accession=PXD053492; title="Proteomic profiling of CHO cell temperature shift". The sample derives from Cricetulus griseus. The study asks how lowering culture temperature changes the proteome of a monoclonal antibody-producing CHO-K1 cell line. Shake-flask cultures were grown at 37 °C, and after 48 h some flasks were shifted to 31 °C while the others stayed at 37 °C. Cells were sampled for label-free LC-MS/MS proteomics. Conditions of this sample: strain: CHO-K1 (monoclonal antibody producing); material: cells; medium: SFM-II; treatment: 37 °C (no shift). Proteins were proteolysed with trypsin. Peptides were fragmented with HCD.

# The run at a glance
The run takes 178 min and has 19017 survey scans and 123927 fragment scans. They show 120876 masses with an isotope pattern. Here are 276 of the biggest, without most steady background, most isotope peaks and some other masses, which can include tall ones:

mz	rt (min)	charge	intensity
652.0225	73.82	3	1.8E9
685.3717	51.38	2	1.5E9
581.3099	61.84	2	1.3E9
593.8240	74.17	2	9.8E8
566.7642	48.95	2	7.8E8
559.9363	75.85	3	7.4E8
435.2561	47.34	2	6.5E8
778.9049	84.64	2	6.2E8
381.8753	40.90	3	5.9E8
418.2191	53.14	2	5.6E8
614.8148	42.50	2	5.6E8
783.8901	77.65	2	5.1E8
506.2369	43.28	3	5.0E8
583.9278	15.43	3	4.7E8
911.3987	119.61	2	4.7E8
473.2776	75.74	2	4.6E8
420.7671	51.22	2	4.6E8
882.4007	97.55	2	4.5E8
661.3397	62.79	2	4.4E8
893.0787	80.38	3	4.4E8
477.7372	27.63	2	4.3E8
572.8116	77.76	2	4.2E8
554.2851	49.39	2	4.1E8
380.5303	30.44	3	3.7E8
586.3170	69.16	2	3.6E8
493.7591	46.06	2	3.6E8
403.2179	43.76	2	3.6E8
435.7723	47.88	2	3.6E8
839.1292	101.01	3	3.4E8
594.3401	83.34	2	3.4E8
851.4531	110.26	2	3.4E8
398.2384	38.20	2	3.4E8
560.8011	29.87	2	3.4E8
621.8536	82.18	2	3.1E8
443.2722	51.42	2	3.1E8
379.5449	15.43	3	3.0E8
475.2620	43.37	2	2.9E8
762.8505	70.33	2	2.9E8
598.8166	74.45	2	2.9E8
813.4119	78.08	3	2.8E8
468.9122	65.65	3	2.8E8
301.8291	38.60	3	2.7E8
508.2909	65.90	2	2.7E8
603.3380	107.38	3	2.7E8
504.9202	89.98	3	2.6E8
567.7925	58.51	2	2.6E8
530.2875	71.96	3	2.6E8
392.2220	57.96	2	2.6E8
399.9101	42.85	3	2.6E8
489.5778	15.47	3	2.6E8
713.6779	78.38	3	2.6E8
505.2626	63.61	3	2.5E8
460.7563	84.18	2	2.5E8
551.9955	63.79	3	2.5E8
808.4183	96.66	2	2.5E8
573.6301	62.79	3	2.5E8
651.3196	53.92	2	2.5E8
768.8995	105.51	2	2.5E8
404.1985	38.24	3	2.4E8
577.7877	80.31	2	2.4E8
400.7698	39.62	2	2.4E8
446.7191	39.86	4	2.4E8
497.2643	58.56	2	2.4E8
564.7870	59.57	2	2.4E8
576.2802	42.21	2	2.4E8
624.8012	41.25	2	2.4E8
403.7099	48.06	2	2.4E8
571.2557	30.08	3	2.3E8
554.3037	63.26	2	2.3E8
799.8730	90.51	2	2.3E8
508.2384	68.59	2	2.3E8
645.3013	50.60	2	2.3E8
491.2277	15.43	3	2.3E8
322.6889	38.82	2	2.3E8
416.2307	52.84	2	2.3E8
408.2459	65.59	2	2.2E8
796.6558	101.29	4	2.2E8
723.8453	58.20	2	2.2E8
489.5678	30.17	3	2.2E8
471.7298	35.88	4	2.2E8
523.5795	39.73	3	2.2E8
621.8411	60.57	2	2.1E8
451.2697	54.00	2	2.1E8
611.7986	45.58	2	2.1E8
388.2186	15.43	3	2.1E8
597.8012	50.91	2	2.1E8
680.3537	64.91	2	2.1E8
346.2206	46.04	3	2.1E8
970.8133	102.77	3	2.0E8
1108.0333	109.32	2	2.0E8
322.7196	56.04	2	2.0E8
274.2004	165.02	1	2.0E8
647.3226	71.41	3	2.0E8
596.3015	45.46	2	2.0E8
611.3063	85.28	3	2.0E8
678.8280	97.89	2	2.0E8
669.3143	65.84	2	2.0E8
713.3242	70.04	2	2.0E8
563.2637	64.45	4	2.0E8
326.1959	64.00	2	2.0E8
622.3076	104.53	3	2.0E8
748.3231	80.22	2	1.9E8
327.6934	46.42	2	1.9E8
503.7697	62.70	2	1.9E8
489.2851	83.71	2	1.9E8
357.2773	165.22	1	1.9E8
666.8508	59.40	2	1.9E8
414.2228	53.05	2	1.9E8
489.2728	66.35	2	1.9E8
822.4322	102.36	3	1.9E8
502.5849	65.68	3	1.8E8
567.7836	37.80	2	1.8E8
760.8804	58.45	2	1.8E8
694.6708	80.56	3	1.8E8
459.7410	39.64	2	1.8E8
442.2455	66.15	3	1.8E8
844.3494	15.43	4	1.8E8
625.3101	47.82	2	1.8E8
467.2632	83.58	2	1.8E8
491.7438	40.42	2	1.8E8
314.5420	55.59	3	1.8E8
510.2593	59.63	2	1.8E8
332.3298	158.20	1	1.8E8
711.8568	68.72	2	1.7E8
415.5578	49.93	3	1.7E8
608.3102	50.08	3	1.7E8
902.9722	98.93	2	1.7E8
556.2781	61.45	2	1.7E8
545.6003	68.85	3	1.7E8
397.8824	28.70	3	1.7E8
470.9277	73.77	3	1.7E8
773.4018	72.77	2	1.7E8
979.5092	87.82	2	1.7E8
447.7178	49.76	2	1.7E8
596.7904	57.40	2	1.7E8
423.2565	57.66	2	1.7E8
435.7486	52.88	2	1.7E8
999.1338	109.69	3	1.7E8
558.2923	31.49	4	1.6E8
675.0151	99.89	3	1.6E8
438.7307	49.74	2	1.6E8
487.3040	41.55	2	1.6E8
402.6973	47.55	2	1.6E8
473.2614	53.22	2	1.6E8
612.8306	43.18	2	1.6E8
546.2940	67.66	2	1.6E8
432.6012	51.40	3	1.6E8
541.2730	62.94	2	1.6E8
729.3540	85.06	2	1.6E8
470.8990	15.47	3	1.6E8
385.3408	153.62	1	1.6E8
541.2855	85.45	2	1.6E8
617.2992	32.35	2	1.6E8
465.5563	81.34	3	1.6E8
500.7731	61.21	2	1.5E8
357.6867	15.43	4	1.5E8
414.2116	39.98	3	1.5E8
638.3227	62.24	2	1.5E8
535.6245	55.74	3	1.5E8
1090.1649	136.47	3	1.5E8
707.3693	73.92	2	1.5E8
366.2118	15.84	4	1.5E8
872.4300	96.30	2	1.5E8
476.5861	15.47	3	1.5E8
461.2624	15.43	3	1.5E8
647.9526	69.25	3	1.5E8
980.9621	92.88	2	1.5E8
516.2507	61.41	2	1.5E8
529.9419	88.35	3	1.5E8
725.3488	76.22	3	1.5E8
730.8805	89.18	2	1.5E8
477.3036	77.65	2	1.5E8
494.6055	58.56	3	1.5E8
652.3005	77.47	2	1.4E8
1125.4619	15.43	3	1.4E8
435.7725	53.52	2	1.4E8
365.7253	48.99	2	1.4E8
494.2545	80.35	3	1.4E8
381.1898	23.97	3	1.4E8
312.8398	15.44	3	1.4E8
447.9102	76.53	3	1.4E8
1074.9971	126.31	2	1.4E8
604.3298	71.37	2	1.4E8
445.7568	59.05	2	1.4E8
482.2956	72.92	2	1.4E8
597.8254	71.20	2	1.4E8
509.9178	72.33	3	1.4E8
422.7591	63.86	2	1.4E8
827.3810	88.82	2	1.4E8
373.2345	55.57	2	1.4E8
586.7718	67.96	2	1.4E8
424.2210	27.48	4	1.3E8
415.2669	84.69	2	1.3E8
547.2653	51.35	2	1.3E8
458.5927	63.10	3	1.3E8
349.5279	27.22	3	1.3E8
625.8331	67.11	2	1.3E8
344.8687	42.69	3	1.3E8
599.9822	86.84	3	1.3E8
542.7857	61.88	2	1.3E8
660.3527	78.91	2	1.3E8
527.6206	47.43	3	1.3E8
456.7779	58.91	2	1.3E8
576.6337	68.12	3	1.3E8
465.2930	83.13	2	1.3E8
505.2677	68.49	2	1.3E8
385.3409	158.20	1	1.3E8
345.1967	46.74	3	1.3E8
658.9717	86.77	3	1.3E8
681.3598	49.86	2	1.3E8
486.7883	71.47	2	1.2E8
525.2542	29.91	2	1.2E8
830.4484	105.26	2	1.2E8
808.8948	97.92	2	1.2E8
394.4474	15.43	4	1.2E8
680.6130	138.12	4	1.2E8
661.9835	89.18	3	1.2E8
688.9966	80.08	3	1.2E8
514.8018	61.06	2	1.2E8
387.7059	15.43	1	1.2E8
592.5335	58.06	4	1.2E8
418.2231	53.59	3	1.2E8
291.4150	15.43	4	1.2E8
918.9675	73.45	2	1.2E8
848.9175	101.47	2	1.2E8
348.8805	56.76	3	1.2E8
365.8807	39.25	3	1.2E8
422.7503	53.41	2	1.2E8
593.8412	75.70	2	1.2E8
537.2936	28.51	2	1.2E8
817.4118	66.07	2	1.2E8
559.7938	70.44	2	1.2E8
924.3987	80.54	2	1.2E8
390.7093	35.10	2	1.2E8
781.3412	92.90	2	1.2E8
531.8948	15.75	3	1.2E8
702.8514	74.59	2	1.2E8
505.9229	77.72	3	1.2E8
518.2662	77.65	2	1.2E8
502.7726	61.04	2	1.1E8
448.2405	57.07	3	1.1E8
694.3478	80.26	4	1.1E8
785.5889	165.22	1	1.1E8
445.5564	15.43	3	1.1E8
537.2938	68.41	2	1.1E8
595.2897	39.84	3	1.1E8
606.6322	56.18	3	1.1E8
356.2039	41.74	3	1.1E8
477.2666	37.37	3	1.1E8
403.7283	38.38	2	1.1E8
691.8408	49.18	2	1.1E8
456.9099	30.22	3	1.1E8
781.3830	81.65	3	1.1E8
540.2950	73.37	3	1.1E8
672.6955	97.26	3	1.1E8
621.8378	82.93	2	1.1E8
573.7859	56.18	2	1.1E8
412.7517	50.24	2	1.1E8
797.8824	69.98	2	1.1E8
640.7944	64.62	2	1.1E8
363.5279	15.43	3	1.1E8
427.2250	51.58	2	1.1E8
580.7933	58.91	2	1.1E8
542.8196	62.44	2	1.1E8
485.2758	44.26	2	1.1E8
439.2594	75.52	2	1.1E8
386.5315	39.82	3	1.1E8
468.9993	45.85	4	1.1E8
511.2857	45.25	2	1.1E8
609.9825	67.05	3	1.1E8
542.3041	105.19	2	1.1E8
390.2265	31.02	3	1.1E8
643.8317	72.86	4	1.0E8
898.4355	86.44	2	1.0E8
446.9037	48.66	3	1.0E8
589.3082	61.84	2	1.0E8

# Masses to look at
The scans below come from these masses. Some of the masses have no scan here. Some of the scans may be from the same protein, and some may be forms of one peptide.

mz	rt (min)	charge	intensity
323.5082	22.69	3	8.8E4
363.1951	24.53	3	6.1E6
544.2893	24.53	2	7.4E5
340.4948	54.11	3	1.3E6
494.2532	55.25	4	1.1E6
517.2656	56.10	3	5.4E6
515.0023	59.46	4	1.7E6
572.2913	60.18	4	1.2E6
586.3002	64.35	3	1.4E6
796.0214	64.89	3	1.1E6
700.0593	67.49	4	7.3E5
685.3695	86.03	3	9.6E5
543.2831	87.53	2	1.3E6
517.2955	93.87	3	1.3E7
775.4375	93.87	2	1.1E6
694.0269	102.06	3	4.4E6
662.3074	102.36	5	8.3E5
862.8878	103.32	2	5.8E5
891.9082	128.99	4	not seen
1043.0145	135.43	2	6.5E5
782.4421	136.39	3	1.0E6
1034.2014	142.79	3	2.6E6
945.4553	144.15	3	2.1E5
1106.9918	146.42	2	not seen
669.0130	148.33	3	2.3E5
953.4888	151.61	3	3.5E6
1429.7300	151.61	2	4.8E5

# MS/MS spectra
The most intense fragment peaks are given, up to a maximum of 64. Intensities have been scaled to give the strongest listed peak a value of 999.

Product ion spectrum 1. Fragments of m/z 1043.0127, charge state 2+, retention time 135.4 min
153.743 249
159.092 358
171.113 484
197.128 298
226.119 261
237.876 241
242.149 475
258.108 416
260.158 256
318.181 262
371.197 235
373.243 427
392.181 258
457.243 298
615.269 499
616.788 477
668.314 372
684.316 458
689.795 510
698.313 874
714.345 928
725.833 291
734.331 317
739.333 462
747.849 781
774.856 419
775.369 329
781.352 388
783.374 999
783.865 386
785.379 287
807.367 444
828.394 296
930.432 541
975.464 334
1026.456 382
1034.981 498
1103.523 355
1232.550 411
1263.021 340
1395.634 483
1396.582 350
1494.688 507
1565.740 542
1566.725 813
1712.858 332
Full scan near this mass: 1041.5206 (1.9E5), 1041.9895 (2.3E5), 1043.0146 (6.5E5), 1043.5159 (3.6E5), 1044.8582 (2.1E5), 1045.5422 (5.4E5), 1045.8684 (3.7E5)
Ranking:
* NKDQEVNFQEYVAFLGAL (99%)
Fragment ions: 783.374 [b13++], 714.345 [b6], 698.313 [b11++], 747.849 [b12++], 1565.740 [b13], 689.795 [b11-NH3++], 1494.688 [b12], 615.269 [b5], 171.113 [internal VA], 1395.634 [b11], 616.788 [b10++], 242.149 [y3-H2O], 739.333 [b12-NH3++], 373.243 [y4], 774.856 [b13-NH3++], 258.108 [internal QE], 1232.550 [b10], 1103.523 [b9], 975.464 [b8], 828.394 [b7], 318.181 [internal VAF], 226.119 [b2-NH3], 392.181 [internal EYV], 260.158 [y3]

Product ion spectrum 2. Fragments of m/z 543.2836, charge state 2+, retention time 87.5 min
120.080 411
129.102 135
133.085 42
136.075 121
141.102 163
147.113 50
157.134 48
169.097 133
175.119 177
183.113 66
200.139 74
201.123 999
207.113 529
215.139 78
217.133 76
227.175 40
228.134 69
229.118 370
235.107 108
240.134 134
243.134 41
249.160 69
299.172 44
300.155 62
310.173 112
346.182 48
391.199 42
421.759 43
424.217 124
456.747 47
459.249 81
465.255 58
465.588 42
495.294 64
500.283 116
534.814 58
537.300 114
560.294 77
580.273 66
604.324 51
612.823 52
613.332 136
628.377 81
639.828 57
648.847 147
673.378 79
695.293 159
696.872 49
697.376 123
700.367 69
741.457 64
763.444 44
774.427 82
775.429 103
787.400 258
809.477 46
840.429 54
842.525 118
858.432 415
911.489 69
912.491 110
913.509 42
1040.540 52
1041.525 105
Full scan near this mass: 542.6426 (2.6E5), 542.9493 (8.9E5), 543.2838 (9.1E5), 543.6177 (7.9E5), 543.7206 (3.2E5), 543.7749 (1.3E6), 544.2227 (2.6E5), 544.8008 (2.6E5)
Ranking:
* NIASDFKYK (99%)
Fragment ions: 858.432 [y7], 120.080 [immonium F], 787.400 [y6], 129.102 [y1-H2O], 136.075 [immonium Y], 310.173 [y2], 200.139 [a2], 228.134 [b2], 700.367 [y5], 840.429 [y7-H2O], 147.113 [y1], 299.172 [b3], 391.199 [internal DFK]
Probably co-isolated: SFPAAIEHTIQWAR, charge 3, m/z 542.95; its peaks: 175.119 [y1], 235.107 [b2], 560.294 [y4], 673.378 [y5], 774.427 [y6], 911.489 [y7]

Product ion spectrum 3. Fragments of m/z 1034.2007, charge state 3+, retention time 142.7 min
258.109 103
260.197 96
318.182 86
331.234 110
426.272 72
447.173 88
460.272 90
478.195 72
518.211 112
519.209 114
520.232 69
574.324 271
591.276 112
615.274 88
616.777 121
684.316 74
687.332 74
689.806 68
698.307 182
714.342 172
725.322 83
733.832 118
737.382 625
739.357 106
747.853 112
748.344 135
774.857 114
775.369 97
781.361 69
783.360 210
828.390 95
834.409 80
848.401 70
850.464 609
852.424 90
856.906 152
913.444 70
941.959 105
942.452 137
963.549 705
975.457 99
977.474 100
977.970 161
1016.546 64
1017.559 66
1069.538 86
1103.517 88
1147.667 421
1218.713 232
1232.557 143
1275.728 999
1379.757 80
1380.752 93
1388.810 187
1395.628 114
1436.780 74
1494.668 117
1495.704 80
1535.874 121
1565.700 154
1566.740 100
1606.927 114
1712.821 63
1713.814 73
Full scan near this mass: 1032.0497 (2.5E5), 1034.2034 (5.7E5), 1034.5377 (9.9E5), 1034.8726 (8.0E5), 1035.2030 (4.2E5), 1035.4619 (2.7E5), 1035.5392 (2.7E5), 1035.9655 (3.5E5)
Against scan 1, the neutral mass is about 1015.57 Da heavier. The peaks in common include scan 1's b9, b10, b10++, b11, b11++, b12, b12++ and b13++. Moved by the same mass: that scan's y3 to 1275.728 (y12 here), y4 to 1388.810 (y13 here).
Ranking:
* NKDQEVNFQEYVAFLGALALIYNEALK (99%)
Fragment ions: 1275.728 [y12], 963.549 [y8], 737.382 [y6], 850.464 [y7], 1147.667 [y10], 574.324 [y5], 1218.713 [y11], 783.360 [b13++], 1388.810 [y13], 698.307 [b11++], 714.342 [b6], 977.970 [b17++ M+1], 1565.700 [b13], 856.906 [b14++], 1232.557 [b10], 1535.874 [y14], 616.777 [b10++], 1494.668 [b12], 1395.628 [b11], 774.857 [b13-NH3++], 1606.927 [y15], 747.853 [b12++], 331.234 [y3], 941.959 [b16++], 258.109 [internal QE], 977.474 [b17++], 975.457 [b8], 260.197 [y2], 828.390 [b7], 460.272 [y4], 1103.517 [b9], 615.274 [b5], 1069.538 [b19++], 318.182 [internal VAF], 1713.814 [b14 M+1], 478.195 [internal YNEA], 913.444 [b15++], 848.401 [b14-NH3++], 689.806 [b11-NH3++], 1017.559 [y9-NH3], 1712.821 [b14]

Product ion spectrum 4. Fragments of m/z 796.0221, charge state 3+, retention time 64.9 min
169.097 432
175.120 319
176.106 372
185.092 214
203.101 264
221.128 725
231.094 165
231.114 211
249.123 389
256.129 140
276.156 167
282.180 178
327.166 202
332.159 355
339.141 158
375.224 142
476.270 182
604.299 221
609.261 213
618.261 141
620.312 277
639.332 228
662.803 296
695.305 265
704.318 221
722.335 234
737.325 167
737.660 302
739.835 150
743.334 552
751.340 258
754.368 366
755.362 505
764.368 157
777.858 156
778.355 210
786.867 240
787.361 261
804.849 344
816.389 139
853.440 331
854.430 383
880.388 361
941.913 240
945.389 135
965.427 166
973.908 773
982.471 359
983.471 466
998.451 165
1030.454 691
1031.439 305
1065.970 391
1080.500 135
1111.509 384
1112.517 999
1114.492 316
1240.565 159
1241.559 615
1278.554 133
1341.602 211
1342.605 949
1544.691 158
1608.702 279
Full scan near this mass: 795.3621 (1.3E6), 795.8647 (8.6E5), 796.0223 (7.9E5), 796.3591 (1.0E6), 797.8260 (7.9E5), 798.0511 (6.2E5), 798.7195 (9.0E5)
Ranking:
* ASPALGSGHPDGSGDSLEM(+15.99)NSLDR (90%)
Fragment ions: 973.908 [y19++], 1030.454 [y20++], 743.334 [y22+++], 1065.970 [y21++], 880.388 [y7], 804.849 [y15++], 175.120 [y1], 1114.492 [y22++], 1608.702 [y15], 751.340 [y6], 941.913 [y19-CH4SO++], 604.299 [y5], 327.166 [b4], 282.180 [internal PAL], 998.451 [y20-CH4SO++], 339.141 [internal GSGH], 1544.691 [y15-CH4SO], 618.261 [y11-NH3++], 256.129 [b3], 816.389 [y7-CH4SO], 945.389 [y18++], 1080.500 [y9]
Probably co-isolated: FTTEEEVDYTVEK, charge 2, m/z 795.36; its peaks: 249.123 [b2], 276.156 [y2], 375.224 [y3], 476.270 [y4], 639.332 [y5], 982.471 [y8], 1111.509 [y9], 1240.565 [y10], 1341.602 [y11]

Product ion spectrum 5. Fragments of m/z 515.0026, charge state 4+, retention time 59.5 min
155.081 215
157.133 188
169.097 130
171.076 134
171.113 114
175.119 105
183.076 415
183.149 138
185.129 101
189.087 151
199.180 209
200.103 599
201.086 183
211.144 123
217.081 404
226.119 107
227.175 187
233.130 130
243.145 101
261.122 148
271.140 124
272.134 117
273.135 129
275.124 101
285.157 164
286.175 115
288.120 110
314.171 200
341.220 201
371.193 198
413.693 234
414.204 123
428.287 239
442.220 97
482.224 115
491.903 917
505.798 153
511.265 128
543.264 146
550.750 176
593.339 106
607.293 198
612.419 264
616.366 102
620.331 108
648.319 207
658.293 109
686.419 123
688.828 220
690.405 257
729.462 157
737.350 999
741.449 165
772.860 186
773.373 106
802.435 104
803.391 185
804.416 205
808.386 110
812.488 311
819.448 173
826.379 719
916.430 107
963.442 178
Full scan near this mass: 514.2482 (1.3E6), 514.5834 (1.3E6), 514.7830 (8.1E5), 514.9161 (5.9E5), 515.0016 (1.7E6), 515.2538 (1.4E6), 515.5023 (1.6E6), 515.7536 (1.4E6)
Ranking:
* (+42.01)-SALGAAAPYLHHPADSHSGR (99%)
Fragment ions: 737.350 [y13++], 491.903 [y13+++], 826.379 [y8], 200.103 [internal GAA], 183.076 [b2-H2O], 413.693 [y8++], 688.828 [y12++], 314.171 [b3], 607.293 [y11++], 371.193 [b4], 157.133 [internal AL-CO], 772.860 [y14++], 201.086 [b2], 963.442 [y9], 550.750 [y10++], 261.122 [internal PY], 543.264 [y5], 169.097 [internal AP], 233.130 [internal PY-CO], 511.265 [internal PYLH], 271.140 [internal GAAA], 272.134 [y5++], 286.175 [a3], 482.224 [y9++], 171.113 [internal LG], 808.386 [y15++], 658.293 [y6], 175.119 [y1], 275.124 [internal HH], 185.129 [internal AL]
Probably co-isolated: TDAEALPALK, charge 2, m/z 514.78; its peaks: 217.081 [b2], 288.120 [b3], 428.287 [y4], 741.449 [y7], 812.488 [y8]

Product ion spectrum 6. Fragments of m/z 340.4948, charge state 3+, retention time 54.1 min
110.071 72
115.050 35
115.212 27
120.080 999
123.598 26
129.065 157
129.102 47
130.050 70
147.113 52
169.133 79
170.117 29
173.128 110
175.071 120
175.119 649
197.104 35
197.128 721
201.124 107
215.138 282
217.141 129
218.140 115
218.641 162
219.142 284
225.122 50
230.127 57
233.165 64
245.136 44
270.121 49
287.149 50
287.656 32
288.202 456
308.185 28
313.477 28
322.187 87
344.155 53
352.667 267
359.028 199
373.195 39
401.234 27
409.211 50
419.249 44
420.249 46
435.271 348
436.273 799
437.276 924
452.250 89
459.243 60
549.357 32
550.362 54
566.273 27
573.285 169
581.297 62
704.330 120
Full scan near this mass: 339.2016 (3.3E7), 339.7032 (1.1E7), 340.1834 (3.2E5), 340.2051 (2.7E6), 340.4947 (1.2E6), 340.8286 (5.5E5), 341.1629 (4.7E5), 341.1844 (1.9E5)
Ranking:
* DSIMNHFR (99%)
Fragment ions: 120.080 [immonium F], 175.119 [y1], 352.667 [y5++], 573.285 [y4], 704.330 [y5], 175.071 [a2], 322.187 [y2], 110.071 [immonium H], 459.243 [y3], 230.127 [y3++], 344.155 [y5-NH3++], 287.149 [y4++], 409.211 [y6++]

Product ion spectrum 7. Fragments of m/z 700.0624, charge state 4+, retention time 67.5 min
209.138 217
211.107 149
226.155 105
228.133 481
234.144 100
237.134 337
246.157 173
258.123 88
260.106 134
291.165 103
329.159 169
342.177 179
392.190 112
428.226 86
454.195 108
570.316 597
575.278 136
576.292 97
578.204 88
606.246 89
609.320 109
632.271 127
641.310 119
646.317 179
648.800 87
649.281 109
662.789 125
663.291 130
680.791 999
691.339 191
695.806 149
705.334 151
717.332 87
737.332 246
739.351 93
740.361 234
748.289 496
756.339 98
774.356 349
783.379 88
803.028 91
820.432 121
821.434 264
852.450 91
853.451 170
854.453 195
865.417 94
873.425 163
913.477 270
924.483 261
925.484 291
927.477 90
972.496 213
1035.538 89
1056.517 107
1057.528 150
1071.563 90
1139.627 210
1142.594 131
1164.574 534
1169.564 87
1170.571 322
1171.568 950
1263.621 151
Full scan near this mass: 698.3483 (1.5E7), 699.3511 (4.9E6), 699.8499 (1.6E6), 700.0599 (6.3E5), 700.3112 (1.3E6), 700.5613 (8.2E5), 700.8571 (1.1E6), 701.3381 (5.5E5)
Ranking:
* M(+15.99)DKEETKDW(+31.99)ILPSDYDHAEAEAR (35%)
Fragment ions: 680.791 [y12++], 737.332 [y13++], 646.317 [y6], 246.157 [y2], 695.806 [parent-NH3++++], 575.278 [y5], 663.291 [b10++ M+1], 632.271 [y11++], 662.789 [b10++], 392.190 [y7++], 454.195 [y12+++], 803.028 [y20+++], 606.246 [b9++], 783.379 [y7], 428.226 [y4-H2O]

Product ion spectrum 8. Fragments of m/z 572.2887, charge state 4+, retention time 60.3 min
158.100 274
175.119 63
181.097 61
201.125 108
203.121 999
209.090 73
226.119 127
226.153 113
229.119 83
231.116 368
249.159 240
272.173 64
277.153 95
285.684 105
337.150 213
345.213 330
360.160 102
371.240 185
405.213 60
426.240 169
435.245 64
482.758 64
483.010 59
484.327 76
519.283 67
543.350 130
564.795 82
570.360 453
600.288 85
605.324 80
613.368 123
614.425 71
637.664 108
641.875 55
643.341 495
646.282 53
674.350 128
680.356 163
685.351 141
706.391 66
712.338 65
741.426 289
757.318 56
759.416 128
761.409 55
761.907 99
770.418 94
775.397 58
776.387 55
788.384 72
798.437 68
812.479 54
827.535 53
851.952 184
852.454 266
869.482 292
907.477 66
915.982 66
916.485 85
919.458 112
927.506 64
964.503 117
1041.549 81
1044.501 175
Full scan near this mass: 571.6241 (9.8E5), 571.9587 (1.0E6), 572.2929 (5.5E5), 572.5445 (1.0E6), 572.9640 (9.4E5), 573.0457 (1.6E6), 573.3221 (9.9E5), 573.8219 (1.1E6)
Ranking:
* MVEP(+15.99)Q(-17.03)YQELKNDEIPKPTK (65%)
* M(+15.99)VEPQ(-17.03)YQELKNDEIPKPTK (5%)
These differ only in where the modification sits.
Fragment ions under the best match: 203.121 [a2], 570.360 [y5], 231.116 [b2], 345.213 [y3], 852.454 [y14++ M+1], 851.952 [y14++], 285.684 [y5++], 360.160 [b3], 761.907 [y13-NH3++], 770.418 [y13++], 1041.549 [y9], 605.324 [y15+++], 706.391 [y12++], 907.477 [y15++], 927.506 [y8], 761.409 [y13-H2O++], 641.875 [y11++], 812.479 [y7]

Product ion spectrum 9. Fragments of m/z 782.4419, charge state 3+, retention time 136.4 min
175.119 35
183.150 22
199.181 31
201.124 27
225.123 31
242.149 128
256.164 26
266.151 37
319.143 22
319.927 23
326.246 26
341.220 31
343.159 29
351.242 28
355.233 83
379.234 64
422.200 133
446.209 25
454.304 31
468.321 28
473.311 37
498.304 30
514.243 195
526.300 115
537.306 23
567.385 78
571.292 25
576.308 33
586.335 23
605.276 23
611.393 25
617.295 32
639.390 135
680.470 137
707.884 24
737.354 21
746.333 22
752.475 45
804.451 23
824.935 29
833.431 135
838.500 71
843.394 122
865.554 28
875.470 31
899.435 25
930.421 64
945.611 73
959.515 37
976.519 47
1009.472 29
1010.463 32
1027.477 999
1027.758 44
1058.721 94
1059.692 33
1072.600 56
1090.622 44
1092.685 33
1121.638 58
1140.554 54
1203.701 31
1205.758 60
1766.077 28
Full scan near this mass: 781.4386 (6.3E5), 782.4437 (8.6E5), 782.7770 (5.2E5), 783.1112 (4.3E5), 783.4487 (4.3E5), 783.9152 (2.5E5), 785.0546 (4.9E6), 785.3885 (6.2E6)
Ranking:
* LQLVLLPPALFIPSPENEAQR (99%)
Fragment ions: 1027.477 [y9], 514.243 [y9++], 680.470 [b6], 833.431 [y15++], 422.200 [y7++], 242.149 [b2], 843.394 [y7], 526.300 [internal PPALF], 355.233 [b3], 567.385 [b5], 945.611 [b9], 379.234 [internal LPPA], 930.421 [y8], 1205.758 [b11], 1140.554 [y10], 266.151 [internal PPA], 175.119 [y1], 617.295 [y5], 225.123 [b2-NH3], 341.220 [internal QLV], 454.304 [b4], 1009.472 [y9-H2O], 746.333 [y6]

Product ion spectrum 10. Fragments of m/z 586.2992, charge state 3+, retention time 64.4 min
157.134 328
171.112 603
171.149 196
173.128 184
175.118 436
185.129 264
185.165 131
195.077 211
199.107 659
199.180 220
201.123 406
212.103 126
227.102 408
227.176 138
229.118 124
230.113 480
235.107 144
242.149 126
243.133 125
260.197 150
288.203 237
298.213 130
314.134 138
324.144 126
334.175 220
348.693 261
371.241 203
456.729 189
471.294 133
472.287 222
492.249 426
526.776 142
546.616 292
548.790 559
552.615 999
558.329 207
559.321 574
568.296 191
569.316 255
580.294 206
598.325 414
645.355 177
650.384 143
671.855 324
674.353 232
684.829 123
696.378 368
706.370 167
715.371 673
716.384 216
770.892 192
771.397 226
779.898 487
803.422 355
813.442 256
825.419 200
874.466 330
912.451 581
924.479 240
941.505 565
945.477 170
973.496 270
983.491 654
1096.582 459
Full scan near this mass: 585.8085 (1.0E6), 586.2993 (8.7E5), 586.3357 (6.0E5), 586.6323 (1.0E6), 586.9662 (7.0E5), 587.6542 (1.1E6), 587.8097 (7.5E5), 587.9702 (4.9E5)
Ranking:
* TPESFVLASEHSTPVR (99%)
Fragment ions: 552.615 [y15+++], 715.371 [y13++], 199.107 [b2], 983.491 [y9], 171.112 [a2], 912.451 [y8], 559.321 [y5], 548.790 [y10++], 779.898 [y14++], 1096.582 [y10], 175.118 [y1], 492.249 [y9++], 598.325 [y11++], 227.102 [internal PE], 696.378 [y6], 157.134 [internal LA-CO], 671.855 [y12++], 185.129 [internal LA], 348.693 [y6++], 771.397 [y14-H2O++ M+1], 472.287 [y4], 334.175 [internal SFV], 580.294 [parent-H2O+++], 371.241 [y3], 825.419 [y7], 770.892 [y14-H2O++], 456.729 [y8++], 706.370 [y13-H2O++], 235.107 [internal SF], 314.134 [internal PES], 684.829 [b13-H2O++]

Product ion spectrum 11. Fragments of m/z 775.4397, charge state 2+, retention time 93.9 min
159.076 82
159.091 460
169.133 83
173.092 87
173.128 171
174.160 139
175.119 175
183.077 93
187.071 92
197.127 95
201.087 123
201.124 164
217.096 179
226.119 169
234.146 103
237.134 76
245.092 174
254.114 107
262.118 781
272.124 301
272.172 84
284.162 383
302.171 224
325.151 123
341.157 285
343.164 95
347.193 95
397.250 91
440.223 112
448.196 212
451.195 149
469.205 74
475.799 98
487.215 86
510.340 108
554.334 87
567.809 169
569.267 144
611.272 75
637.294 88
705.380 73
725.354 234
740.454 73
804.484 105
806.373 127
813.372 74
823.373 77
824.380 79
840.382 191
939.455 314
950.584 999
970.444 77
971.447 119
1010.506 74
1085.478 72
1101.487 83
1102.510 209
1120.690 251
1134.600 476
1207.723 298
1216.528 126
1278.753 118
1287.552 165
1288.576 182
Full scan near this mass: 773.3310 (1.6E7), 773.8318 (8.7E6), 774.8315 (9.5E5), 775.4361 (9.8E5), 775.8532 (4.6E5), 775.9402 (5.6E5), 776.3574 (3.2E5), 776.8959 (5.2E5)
Ranking:
* EAAASGLPLMVIIHK (99%)
Fragment ions: 950.584 [y8], 272.124 [b3], 1207.723 [y11], 1120.690 [y10], 201.087 [b2], 325.151 [b4-H2O], 1278.753 [y12], 510.340 [y4], 254.114 [b3-H2O], 475.799 [y8++], 343.164 [b4], 183.077 [b2-H2O], 397.250 [y3], 554.334 [internal PLMVI], 173.092 [a2], 487.215 [b6], 469.205 [b6-H2O], 740.454 [y6]

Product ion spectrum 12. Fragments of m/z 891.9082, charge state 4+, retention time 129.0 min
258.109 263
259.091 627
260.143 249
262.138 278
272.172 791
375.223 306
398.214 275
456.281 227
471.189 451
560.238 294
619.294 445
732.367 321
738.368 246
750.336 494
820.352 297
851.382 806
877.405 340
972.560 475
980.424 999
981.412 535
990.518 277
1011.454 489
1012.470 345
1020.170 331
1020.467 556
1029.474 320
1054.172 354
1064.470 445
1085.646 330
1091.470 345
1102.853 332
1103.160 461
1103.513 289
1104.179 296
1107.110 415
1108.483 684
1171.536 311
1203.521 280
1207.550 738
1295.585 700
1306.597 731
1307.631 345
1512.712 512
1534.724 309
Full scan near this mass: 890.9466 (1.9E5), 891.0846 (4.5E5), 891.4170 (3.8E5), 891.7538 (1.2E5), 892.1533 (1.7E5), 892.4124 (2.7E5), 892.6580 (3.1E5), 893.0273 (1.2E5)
Ranking:
* EEFTAFLHPEEYDYMKDIVVQETMEDIDK (90%)
Fragment ions: 980.424 [y8], 851.382 [y7], 1207.550 [y10], 1306.597 [y11], 1295.585 [y21++], 1108.483 [y9], 259.091 [b2], 750.336 [y6], 619.294 [y5], 1064.470 [b17-H2O++], 1091.470 [y9-NH3], 1102.853 [y27+++], 1534.724 [y13], 375.223 [y3], 560.238 [b5-H2O], 262.138 [y2], 258.109 [internal QE], 260.143 [internal MK], 456.281 [internal KDIV]

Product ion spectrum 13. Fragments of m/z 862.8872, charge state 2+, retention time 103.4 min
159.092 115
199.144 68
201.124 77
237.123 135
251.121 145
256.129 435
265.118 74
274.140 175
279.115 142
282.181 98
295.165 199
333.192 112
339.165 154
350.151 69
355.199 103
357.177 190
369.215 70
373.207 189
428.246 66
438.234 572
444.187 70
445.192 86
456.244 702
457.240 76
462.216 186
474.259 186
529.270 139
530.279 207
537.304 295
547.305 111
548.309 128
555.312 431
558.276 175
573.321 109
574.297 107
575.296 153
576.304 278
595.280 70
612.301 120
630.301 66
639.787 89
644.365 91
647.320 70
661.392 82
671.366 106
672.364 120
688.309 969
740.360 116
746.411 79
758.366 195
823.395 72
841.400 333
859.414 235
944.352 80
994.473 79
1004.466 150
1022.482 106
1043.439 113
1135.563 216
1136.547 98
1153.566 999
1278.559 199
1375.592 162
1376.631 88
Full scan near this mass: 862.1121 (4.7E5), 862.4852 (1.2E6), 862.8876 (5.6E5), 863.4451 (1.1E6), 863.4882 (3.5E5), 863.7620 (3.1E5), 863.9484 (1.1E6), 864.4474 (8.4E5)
Ranking:
* MFAPPDTSDMEAVWK (55%)
Fragment ions: 688.309 [y12++], 1278.559 [y11], 251.121 [a2], 279.115 [b2], 159.092 [immonium W], 333.192 [y2], 639.787 [y11++], 350.151 [b3]

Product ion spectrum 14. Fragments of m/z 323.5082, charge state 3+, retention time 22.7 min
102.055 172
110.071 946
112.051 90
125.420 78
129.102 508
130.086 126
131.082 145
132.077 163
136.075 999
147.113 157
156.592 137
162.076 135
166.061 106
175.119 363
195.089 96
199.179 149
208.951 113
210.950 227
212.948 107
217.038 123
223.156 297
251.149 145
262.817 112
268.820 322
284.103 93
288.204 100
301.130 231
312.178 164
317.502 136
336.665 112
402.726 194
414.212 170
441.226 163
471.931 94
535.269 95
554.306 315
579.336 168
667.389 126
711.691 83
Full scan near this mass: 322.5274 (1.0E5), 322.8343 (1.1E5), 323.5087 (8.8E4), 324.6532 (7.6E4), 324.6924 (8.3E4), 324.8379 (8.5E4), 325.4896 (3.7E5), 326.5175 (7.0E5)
Ranking:
* YHILEHR at M+1 (99%)
Fragment ions: 136.075 [immonium Y], 110.071 [immonium H], 175.119 [y1], 268.820 [y6+++], 554.306 [y4], 223.156 [internal HI-CO], 301.130 [b2], 402.726 [y6++], 102.055 [immonium E], 414.212 [b3], 312.178 [y2], 441.226 [y3], 251.149 [internal HI], 156.592 [y2++], 317.502 [parent-NH3+++], 667.389 [y5]

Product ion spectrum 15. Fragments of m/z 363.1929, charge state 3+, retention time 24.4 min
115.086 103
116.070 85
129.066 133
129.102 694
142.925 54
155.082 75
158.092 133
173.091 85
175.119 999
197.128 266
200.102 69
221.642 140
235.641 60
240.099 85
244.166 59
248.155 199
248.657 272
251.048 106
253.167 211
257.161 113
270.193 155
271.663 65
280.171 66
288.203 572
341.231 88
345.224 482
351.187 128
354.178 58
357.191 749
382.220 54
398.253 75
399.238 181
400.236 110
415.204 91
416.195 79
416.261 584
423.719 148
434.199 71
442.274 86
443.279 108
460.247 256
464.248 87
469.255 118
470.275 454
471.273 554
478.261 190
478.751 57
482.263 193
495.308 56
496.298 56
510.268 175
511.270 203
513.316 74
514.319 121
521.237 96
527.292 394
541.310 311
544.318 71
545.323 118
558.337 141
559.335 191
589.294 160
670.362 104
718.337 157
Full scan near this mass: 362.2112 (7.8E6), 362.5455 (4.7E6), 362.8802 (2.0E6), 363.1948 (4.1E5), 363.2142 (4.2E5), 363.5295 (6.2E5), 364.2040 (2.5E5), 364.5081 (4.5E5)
Ranking:
* QLKEEDGLR (90%)
Fragment ions: 175.119 [y1], 357.191 [parent-H2O+++], 288.203 [y2], 345.224 [y3], 460.247 [y4], 482.263 [b4-NH3], 589.294 [y5], 718.337 [y6], 423.719 [y7++], 158.092 [y1-NH3], 415.204 [y7-NH3++]
Probably co-isolated: LRAEAQQLR, charge 3, m/z 362.21; its peaks: 270.193 [b2], 341.231 [b3], 416.261 [y3], 470.275 [b4], 541.310 [b5], 544.318 [y4]

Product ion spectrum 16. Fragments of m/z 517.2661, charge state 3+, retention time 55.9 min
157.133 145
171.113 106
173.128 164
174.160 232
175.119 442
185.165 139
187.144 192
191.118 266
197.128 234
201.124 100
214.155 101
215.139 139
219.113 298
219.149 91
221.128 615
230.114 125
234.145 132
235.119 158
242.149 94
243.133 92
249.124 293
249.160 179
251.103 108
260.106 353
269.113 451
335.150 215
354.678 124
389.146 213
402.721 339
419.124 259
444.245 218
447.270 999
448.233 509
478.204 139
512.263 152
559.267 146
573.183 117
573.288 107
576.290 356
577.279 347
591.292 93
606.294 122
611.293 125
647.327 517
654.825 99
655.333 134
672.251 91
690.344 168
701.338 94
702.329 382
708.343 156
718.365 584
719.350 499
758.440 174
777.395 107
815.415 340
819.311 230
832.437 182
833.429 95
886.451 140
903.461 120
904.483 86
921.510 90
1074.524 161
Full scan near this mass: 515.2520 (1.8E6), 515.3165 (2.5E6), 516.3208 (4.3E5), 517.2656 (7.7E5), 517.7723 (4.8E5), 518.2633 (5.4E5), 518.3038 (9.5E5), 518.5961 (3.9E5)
Ranking: unassigned

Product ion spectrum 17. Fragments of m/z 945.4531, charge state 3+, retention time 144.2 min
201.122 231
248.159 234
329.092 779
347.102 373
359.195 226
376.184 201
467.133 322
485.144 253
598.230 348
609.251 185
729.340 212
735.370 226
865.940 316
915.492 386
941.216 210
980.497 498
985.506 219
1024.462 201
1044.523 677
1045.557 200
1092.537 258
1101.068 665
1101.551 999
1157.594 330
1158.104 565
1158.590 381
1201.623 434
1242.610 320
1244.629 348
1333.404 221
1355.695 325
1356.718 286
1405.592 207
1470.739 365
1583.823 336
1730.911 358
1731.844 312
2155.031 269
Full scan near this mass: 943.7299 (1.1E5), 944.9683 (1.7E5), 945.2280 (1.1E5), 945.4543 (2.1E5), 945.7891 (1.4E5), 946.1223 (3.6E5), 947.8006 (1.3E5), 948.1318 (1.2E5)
Ranking:
* EGC(+57.02)SSLLEEVFLDLEQHLNELMTK (99%)
Fragment ions: 329.092 [b3-H2O], 1044.523 [y17++], 1101.068 [y18++], 1158.104 [y19++ M+1], 915.492 [y15++], 347.102 [b3], 1470.739 [y12], 1730.911 [y14], 1244.629 [y21++], 1583.823 [y13], 1157.594 [y19++], 1355.695 [y11], 1242.610 [y10], 865.940 [y14++], 1092.537 [y18-NH3++], 248.159 [y2], 201.122 [internal SL], 735.370 [y6], 985.506 [y8], 376.184 [internal EVF]

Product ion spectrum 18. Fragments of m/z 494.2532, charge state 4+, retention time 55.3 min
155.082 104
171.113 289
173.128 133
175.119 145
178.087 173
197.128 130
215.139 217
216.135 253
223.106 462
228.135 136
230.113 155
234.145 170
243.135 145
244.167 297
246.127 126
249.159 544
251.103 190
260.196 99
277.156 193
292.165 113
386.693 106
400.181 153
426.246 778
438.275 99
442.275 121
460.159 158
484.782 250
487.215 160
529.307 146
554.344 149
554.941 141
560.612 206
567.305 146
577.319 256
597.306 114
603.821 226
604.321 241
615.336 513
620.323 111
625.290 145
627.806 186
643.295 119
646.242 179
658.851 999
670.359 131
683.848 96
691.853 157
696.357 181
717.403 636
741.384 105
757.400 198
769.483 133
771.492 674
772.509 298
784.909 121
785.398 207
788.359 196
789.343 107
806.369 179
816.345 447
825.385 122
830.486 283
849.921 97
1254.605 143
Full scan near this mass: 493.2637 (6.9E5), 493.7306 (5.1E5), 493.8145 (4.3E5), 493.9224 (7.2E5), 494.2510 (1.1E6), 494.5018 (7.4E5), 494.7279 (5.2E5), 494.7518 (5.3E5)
Ranking:
* YLESVKPFANEEEYKK (90%)
Fragment ions: 249.159 [a2], 604.321 [y15+++], 277.156 [b2], 627.806 [y10++], 696.357 [y5], 691.853 [y11++], 567.305 [y4], 1254.605 [y10], 825.385 [y6], 784.909 [y13++], 741.384 [y12++], 438.275 [y3]
Probably co-isolated: YSGDNLIYKPPGR, charge 3, m/z 493.92; its peaks: 175.119 [y1], 251.103 [b2], 426.246 [y4], 554.344 [y5], 717.403 [y6], 830.486 [y7]

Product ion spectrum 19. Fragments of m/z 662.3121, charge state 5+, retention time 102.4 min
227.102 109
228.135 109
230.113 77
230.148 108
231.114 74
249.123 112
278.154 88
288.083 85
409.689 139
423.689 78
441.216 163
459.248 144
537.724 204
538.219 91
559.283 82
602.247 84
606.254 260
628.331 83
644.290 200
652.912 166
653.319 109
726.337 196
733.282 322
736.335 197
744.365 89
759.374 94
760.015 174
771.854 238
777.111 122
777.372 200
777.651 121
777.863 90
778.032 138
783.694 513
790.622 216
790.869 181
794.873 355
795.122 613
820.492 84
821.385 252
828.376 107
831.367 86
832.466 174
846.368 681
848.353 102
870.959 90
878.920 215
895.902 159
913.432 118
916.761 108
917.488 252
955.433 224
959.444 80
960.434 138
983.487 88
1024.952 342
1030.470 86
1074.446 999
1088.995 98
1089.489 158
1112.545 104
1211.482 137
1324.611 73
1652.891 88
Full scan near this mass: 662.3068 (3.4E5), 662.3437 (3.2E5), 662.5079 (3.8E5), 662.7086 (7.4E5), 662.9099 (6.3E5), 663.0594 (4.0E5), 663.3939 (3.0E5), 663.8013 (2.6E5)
Ranking:
* MADKDGDLIATKEEFTAFLHPEEYDYMK (90%)
Fragment ions: 1074.446 [y8], 846.368 [b8], 783.694 [y19+++], 1024.952 [y16++], 733.282 [b7], 606.254 [y9++], 821.385 [y20+++], 771.854 [y12++], 537.724 [y8++], 736.335 [y11++], 726.337 [y17+++], 760.015 [y18+++], 441.216 [y3], 895.902 [y14++], 1089.489 [y17++ M+1], 960.434 [y15++], 1211.482 [y9], 249.123 [internal FT], 227.102 [internal PE], 230.148 [internal TK], 848.353 [y6], 1088.995 [y17++], 759.374 [b14++], 278.154 [y2], 1030.470 [b10], 288.083 [internal DGD], 959.444 [b9], 423.689 [b8++], 231.114 [internal FT-H2O], 1324.611 [y10]

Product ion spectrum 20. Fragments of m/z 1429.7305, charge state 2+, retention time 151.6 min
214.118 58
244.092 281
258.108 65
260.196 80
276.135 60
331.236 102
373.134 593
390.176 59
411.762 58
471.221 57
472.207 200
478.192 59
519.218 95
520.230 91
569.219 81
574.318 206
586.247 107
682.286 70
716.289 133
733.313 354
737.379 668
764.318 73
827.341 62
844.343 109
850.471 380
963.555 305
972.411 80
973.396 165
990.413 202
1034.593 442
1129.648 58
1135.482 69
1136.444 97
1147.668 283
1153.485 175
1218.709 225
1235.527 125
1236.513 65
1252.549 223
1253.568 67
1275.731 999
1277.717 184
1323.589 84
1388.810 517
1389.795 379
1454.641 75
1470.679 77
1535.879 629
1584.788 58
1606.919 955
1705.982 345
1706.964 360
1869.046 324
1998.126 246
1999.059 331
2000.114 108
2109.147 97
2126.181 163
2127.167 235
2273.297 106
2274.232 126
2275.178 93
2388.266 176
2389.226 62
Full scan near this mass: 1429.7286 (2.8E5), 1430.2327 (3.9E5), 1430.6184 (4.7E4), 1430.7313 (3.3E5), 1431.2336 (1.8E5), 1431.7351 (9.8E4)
Relative to scan 3, this peptide measures about 242.13 Da lighter. The peaks in common include that scan's y7, y8, y10, y11, y12, y13, y14 and y15. Moved by the same mass: that scan's b5 to 373.134 (b3 here), b6 to 472.207 (b4 here), b7 to 586.247 (b5 here), b8 to 733.313 (b6 here), b10 to 990.413 (b8 here).
Ranking:
* DQEVNFQEYVAFLGALALIYNEALK (99%)
Fragment ions: 1275.731 [y12], 1606.919 [y15], 737.379 [y6], 1535.879 [y14], 373.134 [b3], 1388.810 [y13], 1034.593 [y9], 850.471 [y7], 733.313 [b6], 1705.982 [y16], 1869.046 [y17], 963.555 [y8], 1147.668 [y10], 244.092 [b2], 1998.126 [y18], 2127.167 [y19 M+1], 1218.709 [y11], 1252.549 [b10], 574.318 [y5], 990.413 [b8], 472.207 [b4], 1153.485 [b9], 973.396 [b8-NH3], 2126.181 [y19], 716.289 [b6-NH3], 1235.527 [b10-NH3], 844.343 [b7-NH3], 586.247 [b5], 331.236 [y3], 1136.444 [b9-NH3], 2109.147 [y19-NH3], 519.218 [internal NFQE], 1323.589 [b11], 569.219 [b5-NH3], 972.411 [b8-H2O], 260.196 [y2], 1470.679 [b12], 1135.482 [b9-H2O], 258.108 [internal QE], 276.135 [internal FQ], 478.192 [internal YNEA], 390.176 [internal NFQ], 1129.648 [y10-H2O], 214.118 [internal VN], 471.221 [internal QEVN]

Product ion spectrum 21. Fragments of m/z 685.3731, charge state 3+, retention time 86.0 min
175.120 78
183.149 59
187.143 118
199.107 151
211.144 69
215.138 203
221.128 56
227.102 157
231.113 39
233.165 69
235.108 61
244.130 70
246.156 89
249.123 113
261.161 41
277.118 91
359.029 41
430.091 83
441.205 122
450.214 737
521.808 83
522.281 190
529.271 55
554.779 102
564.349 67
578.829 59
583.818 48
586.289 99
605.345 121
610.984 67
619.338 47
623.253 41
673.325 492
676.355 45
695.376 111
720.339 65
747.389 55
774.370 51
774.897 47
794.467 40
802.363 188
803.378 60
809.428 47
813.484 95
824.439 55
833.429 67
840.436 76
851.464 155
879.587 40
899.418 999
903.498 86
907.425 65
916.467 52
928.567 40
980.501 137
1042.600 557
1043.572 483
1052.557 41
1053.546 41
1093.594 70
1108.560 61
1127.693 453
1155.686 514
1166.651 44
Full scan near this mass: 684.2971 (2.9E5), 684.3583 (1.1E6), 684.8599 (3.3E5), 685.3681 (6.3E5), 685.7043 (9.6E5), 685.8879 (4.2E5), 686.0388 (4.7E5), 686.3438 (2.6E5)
Ranking:
* FTSLRPLLGGIPESGGPEAR (99%)
Fragment ions: 899.418 [y9], 450.214 [y9++], 1042.600 [b10], 1155.686 [b11], 673.325 [y7], 1127.693 [a11], 802.363 [y8], 227.102 [internal PE], 851.464 [y17-NH3++], 199.107 [internal PE-CO], 441.205 [y9-H2O++], 605.345 [b5], 249.123 [b2], 554.779 [y12-H2O++], 586.289 [y6], 246.156 [y2], 903.498 [y18++], 521.808 [b10++], 175.120 [y1], 211.144 [internal PL], 183.149 [internal PL-CO], 221.128 [a2], 529.271 [y5], 928.567 [b8], 231.113 [b2-H2O]

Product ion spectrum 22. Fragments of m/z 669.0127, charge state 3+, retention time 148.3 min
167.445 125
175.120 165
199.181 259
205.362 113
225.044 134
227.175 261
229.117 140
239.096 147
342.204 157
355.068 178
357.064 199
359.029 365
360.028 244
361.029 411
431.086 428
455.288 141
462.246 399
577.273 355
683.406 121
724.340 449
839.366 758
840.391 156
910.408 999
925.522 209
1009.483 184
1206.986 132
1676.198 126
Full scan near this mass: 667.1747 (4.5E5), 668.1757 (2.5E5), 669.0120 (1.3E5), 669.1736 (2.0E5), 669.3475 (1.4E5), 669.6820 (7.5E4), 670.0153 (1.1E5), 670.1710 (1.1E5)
Ranking:
* ILLDLVEEAVADFDACIR (99%)
Fragment ions: 910.408 [y8], 839.366 [y7], 724.340 [y6], 462.246 [y4], 577.273 [y5], 227.175 [b2], 199.181 [a2], 925.522 [b8], 1009.483 [y9], 175.120 [y1], 342.204 [internal LLD], 455.288 [b4], 229.117 [internal LD]

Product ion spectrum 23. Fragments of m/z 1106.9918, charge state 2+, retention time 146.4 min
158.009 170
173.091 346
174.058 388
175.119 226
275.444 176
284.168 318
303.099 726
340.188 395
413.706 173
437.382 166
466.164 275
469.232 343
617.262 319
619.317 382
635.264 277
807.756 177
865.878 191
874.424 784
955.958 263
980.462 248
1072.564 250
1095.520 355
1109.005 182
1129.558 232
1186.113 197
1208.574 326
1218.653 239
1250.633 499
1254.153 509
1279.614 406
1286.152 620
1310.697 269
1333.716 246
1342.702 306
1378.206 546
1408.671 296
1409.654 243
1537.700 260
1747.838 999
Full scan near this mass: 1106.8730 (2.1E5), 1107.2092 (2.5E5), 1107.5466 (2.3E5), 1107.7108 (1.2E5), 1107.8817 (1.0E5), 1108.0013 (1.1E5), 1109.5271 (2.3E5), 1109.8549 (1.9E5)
Ranking:
* (+42.01)-MEYPLEEALDMMVSTFHK (90%)
Fragment ions: 1747.838 [y15], 874.424 [y15++], 303.099 [b2], 1279.614 [y11], 340.188 [internal PLE], 174.058 [b1], 619.317 [y5], 1208.574 [y10], 284.168 [y2], 1408.671 [y12], 466.164 [b3], 955.958 [y16++], 1537.700 [y13], 980.462 [y8]

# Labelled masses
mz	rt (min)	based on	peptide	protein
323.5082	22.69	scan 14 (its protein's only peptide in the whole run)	YHILEHR at M+1	Nars2 (rests on one peptide)
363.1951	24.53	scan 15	QLKEEDGLR	Vapb
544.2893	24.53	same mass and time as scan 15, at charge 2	QLKEEDGLR	Vapb
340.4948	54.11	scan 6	DSIMNHFR	Peroxisomal carnitine O-octanoyltransferase (A0A061ILJ9)
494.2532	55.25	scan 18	YLESVKPFANEEEYKK	Peroxisomal carnitine O-octanoyltransferase (A0A061ILJ9)
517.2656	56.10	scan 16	unknown	-
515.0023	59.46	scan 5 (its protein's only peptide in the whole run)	(+42.01)-SALGAAAPYLHHPADSHSGR	Commd5 (rests on one peptide)
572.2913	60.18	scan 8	MVEP(+15.99)Q(-17.03)YQELKNDEIPKPTK (uncertain)	Pir, if the peptide is right
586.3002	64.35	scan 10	TPESFVLASEHSTPVR	Ptpn12
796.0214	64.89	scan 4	ASPALGSGHPDGSGDSLEM(+15.99)NSLDR	Mitochondrial import receptor subunit TOM70 (A0A8C2L7S6)
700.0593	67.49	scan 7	M(+15.99)DKEETKDW(+31.99)ILPSDYDHAEAEAR (only a guess)	Calumenin (G3GZ90), if the peptide is right
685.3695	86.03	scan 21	FTSLRPLLGGIPESGGPEAR	Nrm
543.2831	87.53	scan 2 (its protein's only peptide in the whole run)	NIASDFKYK	Neb (rests on one peptide)
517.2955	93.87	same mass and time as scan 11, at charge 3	EAAASGLPLMVIIHK	Txndc12
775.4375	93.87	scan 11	EAAASGLPLMVIIHK	Txndc12
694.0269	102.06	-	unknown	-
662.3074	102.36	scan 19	MADKDGDLIATKEEFTAFLHPEEYDYMK	Calumenin (G3GZ90)
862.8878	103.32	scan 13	MFAPPDTSDMEAVWK (uncertain)	Vapb, if the peptide is right
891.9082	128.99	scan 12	EEFTAFLHPEEYDYMKDIVVQETMEDIDK	Calumenin (G3GZ90)
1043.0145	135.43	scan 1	NKDQEVNFQEYVAFLGAL	Protein S100-A4 (A0A061IQJ9)
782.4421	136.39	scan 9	LQLVLLPPALFIPSPENEAQR	Dpp9
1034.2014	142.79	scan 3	NKDQEVNFQEYVAFLGALALIYNEALK	Protein S100-A4 (A0A061IQJ9)
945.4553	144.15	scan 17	EGC(+57.02)SSLLEEVFLDLEQHLNELMTK	Exoc3
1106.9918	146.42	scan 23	(+42.01)-MEYPLEEALDMMVSTFHK	Protein S100-A4 (A0A061IQJ9)
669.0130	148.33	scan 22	ILLDLVEEAVADFDACIR	Mitochondrial import receptor subunit TOM70 (A0A8C2L7S6)
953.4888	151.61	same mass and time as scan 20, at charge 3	DQEVNFQEYVAFLGALALIYNEALK	Protein S100-A4 (A0A061IQJ9)
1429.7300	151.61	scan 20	DQEVNFQEYVAFLGALALIYNEALK	Protein S100-A4 (A0A061IQJ9)

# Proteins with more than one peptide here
- Scans 1, 3, 20 and 23: 4 peptides of Protein S100-A4 (H671_1g1493, A0A061IQJ9). These scans cover residues 1-18 and 222-248 of its 248 residues.
- Scans 4 and 22: 2 peptides of Mitochondrial import receptor subunit TOM70 (A0A8C2L7S6). These scans cover residues 95-118 and 417-434 of its 624 residues.
- Scans 6 and 18: 2 peptides of Peroxisomal carnitine O-octanoyltransferase (H671_1g3423, A0A061ILJ9). These scans cover residues 165-180 and 304-311 of its 714 residues.
- Scans 12 and 19: 2 peptides of Calumenin (I79_003123, G3GZ90). These scans cover residues 610-650 of its 763 residues. Scan 7 may belong here too.